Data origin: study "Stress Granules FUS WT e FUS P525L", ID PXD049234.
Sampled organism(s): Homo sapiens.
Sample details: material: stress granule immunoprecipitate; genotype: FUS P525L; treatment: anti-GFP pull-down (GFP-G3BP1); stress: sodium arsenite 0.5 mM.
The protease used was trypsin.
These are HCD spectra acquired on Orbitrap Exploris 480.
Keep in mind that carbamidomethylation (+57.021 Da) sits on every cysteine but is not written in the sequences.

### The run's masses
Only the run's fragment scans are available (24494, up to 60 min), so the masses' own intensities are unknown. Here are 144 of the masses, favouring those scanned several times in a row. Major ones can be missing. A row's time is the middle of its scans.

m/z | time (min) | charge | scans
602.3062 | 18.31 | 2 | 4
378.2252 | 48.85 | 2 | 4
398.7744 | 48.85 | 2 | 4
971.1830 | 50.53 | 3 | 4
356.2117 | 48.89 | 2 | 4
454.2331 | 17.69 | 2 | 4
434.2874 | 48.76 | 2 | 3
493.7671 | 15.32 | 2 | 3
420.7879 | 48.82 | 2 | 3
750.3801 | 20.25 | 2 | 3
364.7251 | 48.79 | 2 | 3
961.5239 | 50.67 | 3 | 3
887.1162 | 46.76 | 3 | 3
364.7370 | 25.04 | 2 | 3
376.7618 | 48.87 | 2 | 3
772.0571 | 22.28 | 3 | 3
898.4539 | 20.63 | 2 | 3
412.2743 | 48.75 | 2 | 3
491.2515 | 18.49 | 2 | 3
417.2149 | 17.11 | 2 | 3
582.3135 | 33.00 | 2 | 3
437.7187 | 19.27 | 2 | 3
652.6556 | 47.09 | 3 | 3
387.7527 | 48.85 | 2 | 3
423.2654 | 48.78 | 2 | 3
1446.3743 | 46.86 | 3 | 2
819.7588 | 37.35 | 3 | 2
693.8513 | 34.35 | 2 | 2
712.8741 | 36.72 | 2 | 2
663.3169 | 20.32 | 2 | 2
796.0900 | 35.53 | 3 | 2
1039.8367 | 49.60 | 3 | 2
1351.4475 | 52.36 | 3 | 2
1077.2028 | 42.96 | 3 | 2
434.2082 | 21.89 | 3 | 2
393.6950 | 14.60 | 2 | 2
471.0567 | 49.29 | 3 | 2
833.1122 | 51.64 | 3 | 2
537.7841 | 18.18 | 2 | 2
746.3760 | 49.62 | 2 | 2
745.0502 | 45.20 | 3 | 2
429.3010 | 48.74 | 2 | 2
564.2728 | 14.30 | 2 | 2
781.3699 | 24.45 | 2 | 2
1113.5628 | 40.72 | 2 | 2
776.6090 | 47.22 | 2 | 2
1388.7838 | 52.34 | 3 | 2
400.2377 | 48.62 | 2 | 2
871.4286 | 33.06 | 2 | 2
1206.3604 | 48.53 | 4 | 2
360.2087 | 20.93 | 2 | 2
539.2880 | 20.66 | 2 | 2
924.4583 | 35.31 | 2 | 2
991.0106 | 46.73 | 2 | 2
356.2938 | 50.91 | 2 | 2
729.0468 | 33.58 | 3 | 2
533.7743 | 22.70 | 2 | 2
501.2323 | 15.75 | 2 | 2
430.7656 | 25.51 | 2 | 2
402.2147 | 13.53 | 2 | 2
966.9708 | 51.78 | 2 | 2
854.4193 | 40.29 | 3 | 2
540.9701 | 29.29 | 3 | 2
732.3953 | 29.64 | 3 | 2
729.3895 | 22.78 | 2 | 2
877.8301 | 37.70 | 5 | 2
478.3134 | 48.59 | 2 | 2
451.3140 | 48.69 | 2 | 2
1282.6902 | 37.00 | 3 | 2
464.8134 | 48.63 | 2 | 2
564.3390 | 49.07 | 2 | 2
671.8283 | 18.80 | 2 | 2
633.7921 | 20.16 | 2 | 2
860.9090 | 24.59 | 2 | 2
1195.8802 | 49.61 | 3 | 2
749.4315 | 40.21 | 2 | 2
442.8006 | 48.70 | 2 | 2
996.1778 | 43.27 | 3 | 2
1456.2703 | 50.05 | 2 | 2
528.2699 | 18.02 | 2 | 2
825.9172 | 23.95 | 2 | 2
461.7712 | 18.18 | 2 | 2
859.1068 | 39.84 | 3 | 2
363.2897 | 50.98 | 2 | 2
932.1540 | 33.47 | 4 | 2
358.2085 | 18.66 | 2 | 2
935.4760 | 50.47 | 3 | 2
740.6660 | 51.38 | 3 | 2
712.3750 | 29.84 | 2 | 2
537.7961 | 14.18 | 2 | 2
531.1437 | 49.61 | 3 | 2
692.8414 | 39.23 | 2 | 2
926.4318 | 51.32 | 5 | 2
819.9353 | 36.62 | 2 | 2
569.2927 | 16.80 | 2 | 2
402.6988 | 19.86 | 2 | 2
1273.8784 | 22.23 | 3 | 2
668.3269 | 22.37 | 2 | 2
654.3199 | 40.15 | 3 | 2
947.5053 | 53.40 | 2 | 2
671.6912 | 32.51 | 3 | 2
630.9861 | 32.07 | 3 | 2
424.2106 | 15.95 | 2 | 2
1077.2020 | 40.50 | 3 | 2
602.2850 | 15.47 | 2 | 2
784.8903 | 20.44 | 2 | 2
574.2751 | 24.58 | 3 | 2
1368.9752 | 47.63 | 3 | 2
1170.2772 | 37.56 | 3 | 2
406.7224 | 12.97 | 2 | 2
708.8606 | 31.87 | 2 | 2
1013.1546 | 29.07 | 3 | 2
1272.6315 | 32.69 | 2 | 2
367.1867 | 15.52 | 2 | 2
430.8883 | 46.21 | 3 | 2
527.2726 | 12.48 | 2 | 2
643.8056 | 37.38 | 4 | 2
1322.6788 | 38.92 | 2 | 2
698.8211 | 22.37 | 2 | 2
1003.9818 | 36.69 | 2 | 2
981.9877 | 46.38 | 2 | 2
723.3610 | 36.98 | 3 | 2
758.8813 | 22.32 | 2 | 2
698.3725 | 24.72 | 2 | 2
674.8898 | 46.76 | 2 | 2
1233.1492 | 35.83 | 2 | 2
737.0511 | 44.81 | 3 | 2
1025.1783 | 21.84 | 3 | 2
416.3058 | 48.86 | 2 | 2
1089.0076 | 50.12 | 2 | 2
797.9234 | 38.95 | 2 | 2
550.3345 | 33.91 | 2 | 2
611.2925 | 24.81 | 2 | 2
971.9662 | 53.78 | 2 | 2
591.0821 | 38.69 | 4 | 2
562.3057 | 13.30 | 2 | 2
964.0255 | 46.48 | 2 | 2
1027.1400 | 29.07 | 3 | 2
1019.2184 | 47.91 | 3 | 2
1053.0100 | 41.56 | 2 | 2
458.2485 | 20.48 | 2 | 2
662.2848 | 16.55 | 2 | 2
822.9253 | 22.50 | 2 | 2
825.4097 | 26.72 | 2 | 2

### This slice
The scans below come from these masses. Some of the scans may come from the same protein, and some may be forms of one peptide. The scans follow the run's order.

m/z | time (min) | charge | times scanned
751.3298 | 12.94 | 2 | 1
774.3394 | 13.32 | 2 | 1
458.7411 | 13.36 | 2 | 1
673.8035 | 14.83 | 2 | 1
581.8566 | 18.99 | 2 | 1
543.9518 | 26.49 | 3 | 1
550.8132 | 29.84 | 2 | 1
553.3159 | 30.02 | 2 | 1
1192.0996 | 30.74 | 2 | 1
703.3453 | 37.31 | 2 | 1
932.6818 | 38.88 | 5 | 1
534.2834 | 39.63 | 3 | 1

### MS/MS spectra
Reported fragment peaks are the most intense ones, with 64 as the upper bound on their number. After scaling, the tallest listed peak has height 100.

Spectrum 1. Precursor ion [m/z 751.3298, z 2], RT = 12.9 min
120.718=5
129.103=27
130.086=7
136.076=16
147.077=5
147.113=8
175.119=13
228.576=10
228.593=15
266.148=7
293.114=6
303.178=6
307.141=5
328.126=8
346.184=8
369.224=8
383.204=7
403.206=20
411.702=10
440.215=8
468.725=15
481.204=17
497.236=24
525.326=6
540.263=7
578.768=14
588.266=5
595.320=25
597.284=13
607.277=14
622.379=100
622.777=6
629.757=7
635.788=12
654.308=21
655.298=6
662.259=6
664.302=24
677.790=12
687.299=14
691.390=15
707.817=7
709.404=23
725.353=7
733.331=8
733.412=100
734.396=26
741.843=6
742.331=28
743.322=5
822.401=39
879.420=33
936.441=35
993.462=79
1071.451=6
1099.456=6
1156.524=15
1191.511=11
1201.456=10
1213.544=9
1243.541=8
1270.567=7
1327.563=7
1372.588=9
Candidate: SSGGGYGGGPAGGHGGNR
Certainty: 99%
From: ATP-dependent DNA/RNA helicase DHX36 (DHX36, Q9H2U1)
Peak labels: {"175.119": "y1 +R", "346.184": "y3 +GN", "403.206": "y4 +G", "540.263": "y5 +H", "597.284": "y6 +G", "654.308": "y7 +G", "725.353": "y8 +A", "822.401": "y9 +P", "411.702": "y9^2", "879.420": "y10 +G", "440.215": "y10^2", "936.441": "y11 +G", "468.725": "y11^2", "993.462": "y12 +G", "497.236": "y12^2", "1156.524": "y13 +Y", "578.768": "y13^2", "1213.544": "y14 +G", "607.277": "y14^2", "1270.567": "y15 +G", "635.788": "y15^2", "664.302": "y16^2 +G", "707.817": "y17^2 +S", "1099.456": "b14", "328.126": "b5-H2O", "662.259": "b9-H2O", "147.077": "a2", "742.331": "p-H2O^2", "136.076": "imm. Y"}

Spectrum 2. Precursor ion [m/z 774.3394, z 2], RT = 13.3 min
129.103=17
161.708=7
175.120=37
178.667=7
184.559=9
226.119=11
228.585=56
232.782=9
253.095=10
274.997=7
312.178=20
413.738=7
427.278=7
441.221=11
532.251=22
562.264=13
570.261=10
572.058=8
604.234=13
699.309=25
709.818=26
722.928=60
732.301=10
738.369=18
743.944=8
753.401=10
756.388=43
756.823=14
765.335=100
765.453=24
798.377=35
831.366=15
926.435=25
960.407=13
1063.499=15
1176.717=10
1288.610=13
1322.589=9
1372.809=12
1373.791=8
Candidate: EPEEHQVEEEHR
Certainty: 99%
From: Golgi integral membrane protein 4 (GOLIM4, O00461)
Peak labels: {"175.120": "y1 +R", "312.178": "y2 +H", "441.221": "y3 +E", "570.261": "y4 +E", "699.309": "y5 +E", "798.377": "y6 +V", "926.435": "y7 +Q", "1063.499": "y8 +H", "532.251": "y8^2", "709.818": "y11^2 +PEE", "604.234": "b5-H2O", "732.301": "b6-H2O", "831.366": "b7-H2O", "960.407": "b8-H2O", "765.335": "p-H2O^2"}

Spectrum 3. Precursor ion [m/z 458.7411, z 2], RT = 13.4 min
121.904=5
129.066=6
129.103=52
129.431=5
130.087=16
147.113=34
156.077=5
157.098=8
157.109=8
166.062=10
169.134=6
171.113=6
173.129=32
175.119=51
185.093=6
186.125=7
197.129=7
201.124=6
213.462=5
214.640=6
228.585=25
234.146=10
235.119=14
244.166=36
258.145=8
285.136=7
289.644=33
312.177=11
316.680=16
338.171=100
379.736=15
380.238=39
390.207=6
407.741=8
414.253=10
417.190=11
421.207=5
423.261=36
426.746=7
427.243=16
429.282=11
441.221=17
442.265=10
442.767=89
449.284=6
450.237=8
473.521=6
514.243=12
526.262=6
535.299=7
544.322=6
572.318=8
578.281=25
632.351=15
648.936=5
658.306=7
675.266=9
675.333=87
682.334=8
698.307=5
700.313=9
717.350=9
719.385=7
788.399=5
Candidate: AGIPHEHR
Certainty: 99%
From: TBC1 domain family member 2B (TBC1D2B, Q9UPU7)
Peak labels: {"175.119": "y1 +R", "312.177": "y2 +H", "441.221": "y3 +E", "578.281": "y4 +H", "289.644": "y4^2", "675.333": "y5 +P", "338.171": "y5^2", "129.066": "b2 +AG", "157.109": "y1-H2O", "658.306": "y5-NH3"}

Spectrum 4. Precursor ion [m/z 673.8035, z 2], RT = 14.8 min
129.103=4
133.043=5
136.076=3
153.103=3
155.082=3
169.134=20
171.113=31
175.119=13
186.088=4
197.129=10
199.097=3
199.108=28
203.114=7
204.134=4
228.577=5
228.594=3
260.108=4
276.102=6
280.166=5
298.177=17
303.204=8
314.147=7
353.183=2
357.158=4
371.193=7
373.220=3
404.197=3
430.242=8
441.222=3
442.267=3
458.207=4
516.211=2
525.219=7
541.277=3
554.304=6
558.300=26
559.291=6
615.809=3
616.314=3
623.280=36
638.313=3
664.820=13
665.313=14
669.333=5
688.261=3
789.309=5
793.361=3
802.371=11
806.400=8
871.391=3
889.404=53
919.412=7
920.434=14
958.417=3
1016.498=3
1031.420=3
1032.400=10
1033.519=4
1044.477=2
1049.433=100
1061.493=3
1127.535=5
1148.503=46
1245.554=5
Candidate: TPVCSEDQGPTR
Certainty: 99%
From: TBC1 domain family member 2B (TBC1D2B, Q9UPU7)
Peak labels: {"175.119": "y1 +R", "373.220": "y3 +PT", "430.242": "y4 +G", "558.300": "y5 +Q", "802.371": "y7 +ED", "889.404": "y8 +S", "1049.433": "y9 +C", "525.219": "y9^2", "1148.503": "y10 +V", "1245.554": "y11 +P", "623.280": "y11^2", "199.108": "b2 +TP", "298.177": "b3 +V", "458.207": "b4 +C", "789.309": "b7 +SED", "541.277": "y5-NH3", "871.391": "y8-H2O", "1031.420": "y9-H2O", "1032.400": "y9-NH3", "516.211": "y9-H2O^2", "280.166": "b3-H2O", "171.113": "a2", "155.082": "internal GP", "169.134": "internal PV-CO", "186.088": "internal QG", "197.129": "internal PV", "260.108": "internal VC", "357.158": "internal PVC", "688.261": "internal PVCSED", "133.043": "imm. C(cam)"}

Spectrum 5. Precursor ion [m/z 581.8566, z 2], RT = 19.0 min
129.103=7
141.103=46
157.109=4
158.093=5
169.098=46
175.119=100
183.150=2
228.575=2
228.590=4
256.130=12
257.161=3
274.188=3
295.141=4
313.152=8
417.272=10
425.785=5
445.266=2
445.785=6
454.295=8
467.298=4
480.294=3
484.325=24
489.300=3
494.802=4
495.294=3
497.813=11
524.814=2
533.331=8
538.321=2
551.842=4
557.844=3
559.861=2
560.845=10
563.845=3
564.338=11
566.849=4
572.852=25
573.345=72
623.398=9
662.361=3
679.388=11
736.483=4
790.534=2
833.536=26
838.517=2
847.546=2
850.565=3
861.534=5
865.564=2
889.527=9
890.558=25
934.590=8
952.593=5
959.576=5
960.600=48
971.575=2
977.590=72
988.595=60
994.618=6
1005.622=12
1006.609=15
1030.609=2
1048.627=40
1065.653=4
Candidate: PASGPIRPIVR
Certainty: 99%
From: Large ribosomal subunit protein eL13 (RPL13, P26373)
Peak labels: {"175.119": "y1 +R", "274.188": "y2 +V", "484.325": "y4 +PI", "850.565": "y7 +PIR", "425.785": "y7^2", "454.295": "y8^2 +G", "994.618": "y9 +S", "497.813": "y9^2", "1065.653": "y10 +A", "533.331": "y10^2", "169.098": "b2 +PA", "256.130": "b3 +S", "313.152": "b4 +G", "679.388": "b7 +PIR", "889.527": "b9 +PI", "445.266": "b9^2", "988.595": "b10 +V", "494.802": "b10^2", "157.109": "y1-H2O", "158.093": "y1-NH3", "257.161": "y2-NH3", "467.298": "y4-NH3", "623.398": "y5-NH3", "736.483": "y6-NH3", "833.536": "y7-NH3", "417.272": "y7-NH3^2", "890.558": "y8-NH3", "445.785": "y8-NH3^2", "977.590": "y9-NH3", "489.300": "y9-NH3^2", "1048.627": "y10-NH3", "524.814": "y10-NH3^2", "295.141": "b4-H2O", "662.361": "b7-NH3", "971.575": "b10-NH3", "141.103": "a2", "861.534": "a9", "960.600": "a10", "572.852": "p-H2O^2", "573.345": "p-NH3^2"}

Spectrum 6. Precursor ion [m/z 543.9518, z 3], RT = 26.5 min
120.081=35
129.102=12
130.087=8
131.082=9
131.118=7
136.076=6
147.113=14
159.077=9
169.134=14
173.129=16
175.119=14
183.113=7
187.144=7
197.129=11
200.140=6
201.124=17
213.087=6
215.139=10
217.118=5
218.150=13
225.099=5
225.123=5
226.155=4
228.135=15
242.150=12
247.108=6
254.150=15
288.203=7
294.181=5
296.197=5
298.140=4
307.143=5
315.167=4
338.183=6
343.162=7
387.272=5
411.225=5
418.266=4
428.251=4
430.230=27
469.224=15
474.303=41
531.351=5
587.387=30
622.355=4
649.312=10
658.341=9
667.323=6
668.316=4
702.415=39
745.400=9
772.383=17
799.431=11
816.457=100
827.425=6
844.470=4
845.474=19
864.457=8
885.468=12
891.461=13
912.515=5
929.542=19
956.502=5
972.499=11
Candidate: HSLMPTVNQTQVFK
Certainty: 98%
From: ATP-dependent DNA/RNA helicase DHX36 (DHX36, Q9H2U1)
Peak labels: {"147.113": "y1 +K", "294.181": "y2 +F", "197.129": "y3^2 +V", "622.355": "y5 +TQ", "864.457": "y7 +NQ", "225.099": "b2 +HS", "338.183": "b3 +L", "469.224": "b4 +M", "667.323": "b6 +PT", "129.102": "y1-H2O", "130.087": "y1-NH3", "649.312": "b6-H2O", "120.081": "imm. F"}

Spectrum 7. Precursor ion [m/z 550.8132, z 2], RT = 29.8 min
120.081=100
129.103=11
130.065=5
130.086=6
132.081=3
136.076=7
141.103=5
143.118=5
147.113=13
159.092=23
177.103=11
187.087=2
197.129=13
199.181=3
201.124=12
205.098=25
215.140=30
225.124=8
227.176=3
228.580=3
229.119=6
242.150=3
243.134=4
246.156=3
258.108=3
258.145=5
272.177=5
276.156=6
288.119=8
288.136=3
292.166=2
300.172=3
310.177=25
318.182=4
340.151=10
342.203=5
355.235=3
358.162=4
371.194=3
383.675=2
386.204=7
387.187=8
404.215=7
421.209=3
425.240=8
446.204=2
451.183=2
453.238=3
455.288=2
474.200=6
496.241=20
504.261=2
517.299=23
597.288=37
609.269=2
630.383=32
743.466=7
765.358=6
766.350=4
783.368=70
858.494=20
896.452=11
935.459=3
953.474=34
Candidate: ELDILLQEK
Certainty: 99%
From: ATP-dependent DNA/RNA helicase DHX36 (DHX36, Q9H2U1)
Peak labels: {"147.113": "y1 +K", "276.156": "y2 +E", "404.215": "y3 +Q", "517.299": "y4 +L", "630.383": "y5 +L", "743.466": "y6 +I", "858.494": "y7 +D", "243.134": "b2 +EL", "358.162": "b3 +D", "129.103": "y1-H2O", "130.086": "y1-NH3", "258.145": "y2-H2O", "386.204": "y3-H2O", "387.187": "y3-NH3", "225.124": "b2-H2O", "340.151": "b3-H2O", "453.238": "b4-H2O", "215.140": "a2", "342.203": "internal LDI", "355.235": "internal LLQ", "371.194": "internal LQE", "455.288": "internal LDIL"}
Further peaks fit a co-eluting peptide: FGIWTGEYK (2+), giving b2 205.098, y2 310.177, b3 318.182, y4 496.241, b4 504.261, y5 597.288, y6 783.368, y7 896.452, y8 953.474

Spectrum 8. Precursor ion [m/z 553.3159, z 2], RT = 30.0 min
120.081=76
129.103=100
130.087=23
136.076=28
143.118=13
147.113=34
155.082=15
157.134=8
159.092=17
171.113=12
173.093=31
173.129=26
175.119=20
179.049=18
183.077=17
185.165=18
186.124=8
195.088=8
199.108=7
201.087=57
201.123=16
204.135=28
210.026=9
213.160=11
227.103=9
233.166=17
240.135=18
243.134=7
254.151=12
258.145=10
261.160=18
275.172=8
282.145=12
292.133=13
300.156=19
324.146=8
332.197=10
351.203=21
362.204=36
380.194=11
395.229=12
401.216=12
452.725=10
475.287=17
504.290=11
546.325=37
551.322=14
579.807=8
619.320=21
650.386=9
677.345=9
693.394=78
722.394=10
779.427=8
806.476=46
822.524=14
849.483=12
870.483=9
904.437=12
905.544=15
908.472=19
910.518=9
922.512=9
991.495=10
Candidate: EAVLFALSQK
Certainty: 99%
From: DNA-binding protein SMUBP-2 (IGHMBP2, P38935)
Peak labels: {"147.113": "y1 +K", "275.172": "y2 +Q", "362.204": "y3 +S", "475.287": "y4 +L", "546.325": "y5 +A", "693.394": "y6 +F", "806.476": "y7 +L", "905.544": "y8 +V", "201.087": "b2 +EA", "300.156": "b3 +V", "129.103": "y1-H2O", "130.087": "y1-NH3", "258.145": "y2-NH3", "183.077": "b2-H2O", "282.145": "b3-H2O", "395.229": "b4-H2O", "173.093": "a2", "143.118": "internal AV-CO", "171.113": "internal AV", "173.129": "internal LS-CO", "185.165": "internal VL-CO", "201.123": "internal LS", "213.160": "internal VL", "233.166": "internal LF-CO", "261.160": "internal LF", "332.197": "internal LFA", "120.081": "imm. F"}

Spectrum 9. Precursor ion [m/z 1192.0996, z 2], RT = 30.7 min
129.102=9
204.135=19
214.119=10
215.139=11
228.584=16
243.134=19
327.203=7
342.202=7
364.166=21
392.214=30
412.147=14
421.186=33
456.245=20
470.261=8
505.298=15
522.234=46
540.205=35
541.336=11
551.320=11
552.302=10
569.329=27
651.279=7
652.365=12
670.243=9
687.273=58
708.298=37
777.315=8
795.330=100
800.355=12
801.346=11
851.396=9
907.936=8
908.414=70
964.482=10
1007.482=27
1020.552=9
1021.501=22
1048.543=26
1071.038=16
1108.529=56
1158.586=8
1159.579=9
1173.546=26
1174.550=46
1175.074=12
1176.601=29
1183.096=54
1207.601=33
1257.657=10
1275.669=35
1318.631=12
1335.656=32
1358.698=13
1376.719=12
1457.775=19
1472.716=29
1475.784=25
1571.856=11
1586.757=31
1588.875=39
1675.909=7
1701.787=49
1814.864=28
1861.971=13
Candidate: ELVNLIDNHQVTVISGETGCGK
Certainty: 99%
From: ATP-dependent DNA/RNA helicase DHX36 (DHX36, Q9H2U1)
Peak labels: {"204.135": "y2 +GK", "364.166": "y3 +C", "421.186": "y4 +G", "522.234": "y5 +T", "651.279": "y6 +E", "708.298": "y7 +G", "795.330": "y8 +S", "908.414": "y9 +I", "1007.482": "y10 +V", "1108.529": "y11 +T", "1207.601": "y12 +V", "1335.656": "y13 +Q", "1472.716": "y14 +H", "1586.757": "y15 +N", "1701.787": "y16 +D", "851.396": "y16^2", "1814.864": "y17 +I", "907.936": "y17^2", "964.482": "y18^2 +L", "1021.501": "y19^2 +N", "1071.038": "y20^2 +V", "243.134": "b2 +EL", "342.202": "b3 +V", "456.245": "b4 +N", "569.329": "b5 +L", "1048.543": "b9", "1176.601": "b10 +Q", "1275.669": "b11 +V", "1376.719": "b12 +T", "1475.784": "b13 +V", "1588.875": "b14 +I", "1675.909": "b15 +S", "1861.971": "b17 +GE", "129.102": "y1-H2O", "777.315": "y8-H2O", "1318.631": "y13-NH3", "551.320": "b5-H2O", "552.302": "b5-NH3", "1158.586": "b10-H2O", "1159.579": "b10-NH3", "1257.657": "b11-H2O", "1358.698": "b12-H2O", "1457.775": "b13-H2O", "1571.856": "b14-NH3", "215.139": "a2", "541.336": "a5", "1020.552": "a9", "1183.096": "p-H2O^2", "214.119": "internal VN", "327.203": "internal LVN"}

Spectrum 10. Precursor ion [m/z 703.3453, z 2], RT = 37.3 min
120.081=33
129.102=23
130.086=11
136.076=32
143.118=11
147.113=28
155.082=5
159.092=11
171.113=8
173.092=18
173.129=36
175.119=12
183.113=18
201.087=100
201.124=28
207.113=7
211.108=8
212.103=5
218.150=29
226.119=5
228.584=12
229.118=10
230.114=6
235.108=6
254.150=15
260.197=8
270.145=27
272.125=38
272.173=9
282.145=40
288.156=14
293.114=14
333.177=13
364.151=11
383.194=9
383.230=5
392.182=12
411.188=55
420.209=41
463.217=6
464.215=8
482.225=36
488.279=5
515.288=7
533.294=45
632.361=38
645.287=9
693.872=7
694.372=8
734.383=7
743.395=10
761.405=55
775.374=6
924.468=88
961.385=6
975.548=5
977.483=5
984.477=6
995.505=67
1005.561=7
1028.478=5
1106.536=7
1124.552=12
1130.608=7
Candidate: [-17.0265]-QVAEAYEVLSDAK
Certainty: 99%
From: DnaJ homolog subfamily B member 6 (DNAJB6, O75190) (or a close relative)
Peak labels: {"147.113": "y1 +K", "218.150": "y2 +A", "333.177": "y3 +D", "420.209": "y4 +S", "533.294": "y5 +L", "632.361": "y6 +V", "761.405": "y7 +E", "924.468": "y8 +Y", "995.505": "y9 +A", "1124.552": "y10 +E", "211.108": "b2 +[-17.0265]-QV", "282.145": "b3 +A", "411.188": "b4 +E", "482.225": "b5 +A", "645.287": "b6 +Y", "129.102": "y1-H2O", "130.086": "y1-NH3", "201.124": "y2-NH3", "515.288": "y5-H2O", "743.395": "y7-H2O", "1106.536": "y10-H2O", "464.215": "b5-H2O", "183.113": "a2", "254.150": "a3", "383.194": "a4", "143.118": "internal VA-CO", "171.113": "internal VA", "173.092": "internal AE-CO", "201.087": "internal AE", "207.113": "internal AY-CO", "229.118": "internal EV", "235.108": "internal AY", "272.125": "internal AEA", "293.114": "internal YE", "364.151": "internal EAY", "392.182": "internal YEV", "463.217": "internal AYEV", "136.076": "imm. Y"}

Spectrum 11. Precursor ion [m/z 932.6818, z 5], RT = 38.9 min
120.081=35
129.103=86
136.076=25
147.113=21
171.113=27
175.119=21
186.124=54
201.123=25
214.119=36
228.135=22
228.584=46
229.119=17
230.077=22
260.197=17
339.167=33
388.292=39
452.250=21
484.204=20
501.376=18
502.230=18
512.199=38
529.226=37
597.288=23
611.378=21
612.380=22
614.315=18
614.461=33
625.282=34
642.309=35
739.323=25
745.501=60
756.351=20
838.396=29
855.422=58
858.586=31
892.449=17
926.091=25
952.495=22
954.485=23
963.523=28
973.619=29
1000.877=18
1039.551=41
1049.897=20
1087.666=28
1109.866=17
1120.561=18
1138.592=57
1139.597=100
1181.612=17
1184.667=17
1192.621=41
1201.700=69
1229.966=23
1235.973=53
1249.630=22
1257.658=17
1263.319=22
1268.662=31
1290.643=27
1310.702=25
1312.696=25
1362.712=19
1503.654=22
Candidate: no confident match

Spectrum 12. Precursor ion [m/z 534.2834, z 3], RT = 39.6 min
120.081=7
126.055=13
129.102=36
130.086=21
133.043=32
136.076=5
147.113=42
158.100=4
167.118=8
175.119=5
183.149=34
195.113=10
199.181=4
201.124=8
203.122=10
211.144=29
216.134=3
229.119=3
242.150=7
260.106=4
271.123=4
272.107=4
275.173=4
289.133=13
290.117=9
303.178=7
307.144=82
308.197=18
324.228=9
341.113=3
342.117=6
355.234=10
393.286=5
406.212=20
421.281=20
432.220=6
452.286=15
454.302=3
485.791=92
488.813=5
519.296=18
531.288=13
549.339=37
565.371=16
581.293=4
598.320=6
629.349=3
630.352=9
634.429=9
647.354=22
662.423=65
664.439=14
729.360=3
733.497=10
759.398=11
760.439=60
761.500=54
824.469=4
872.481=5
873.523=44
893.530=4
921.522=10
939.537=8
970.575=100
Candidate: QILNEMLEVVEQR
Certainty: 90%
From: [F-actin]-monooxygenase MICAL3 (MICAL3, Q7RTP6)
Peak labels: {"175.119": "y1 +R", "303.178": "y2 +Q", "432.220": "y3 +E", "531.288": "y4 +V", "630.352": "y5 +V", "759.398": "y6 +E", "872.481": "y7 +L", "242.150": "b2 +QI", "355.234": "b3 +L", "598.320": "b5 +NE", "729.360": "b6 +M", "581.293": "b5-NH3"}

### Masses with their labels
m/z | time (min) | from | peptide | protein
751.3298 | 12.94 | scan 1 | SSGGGYGGGPAGGHGGNR | DHX36
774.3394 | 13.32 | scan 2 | EPEEHQVEEEHR | GOLIM4
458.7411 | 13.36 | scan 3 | AGIPHEHR | TBC1D2B
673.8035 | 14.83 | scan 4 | TPVCSEDQGPTR | TBC1D2B
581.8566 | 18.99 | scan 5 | PASGPIRPIVR | RPL13
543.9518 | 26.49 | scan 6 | HSLMPTVNQTQVFK | DHX36
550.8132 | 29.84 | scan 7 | ELDILLQEK | DHX36
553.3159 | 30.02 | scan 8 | EAVLFALSQK | IGHMBP2
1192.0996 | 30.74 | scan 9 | ELVNLIDNHQVTVISGETGCGK | DHX36
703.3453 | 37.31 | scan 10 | [-17.0265]-QVAEAYEVLSDAK | DNAJB6 (or a close relative)
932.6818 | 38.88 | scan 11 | not assigned | -
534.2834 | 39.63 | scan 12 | QILNEMLEVVEQR | MICAL3

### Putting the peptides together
- Scans 1, 6, 7 and 9: 4 peptides of ATP-dependent DNA/RNA helicase DHX36 (DHX36, Q9H2U1). These scans cover residues 17-34, 215-236, 525-538 and 952-960 of its 1008 residues.
- Scans 3 and 4: 2 peptides of TBC1 domain family member 2B (TBC1D2B, Q9UPU7). These scans cover residues 551-562 and 661-668 of its 963 residues.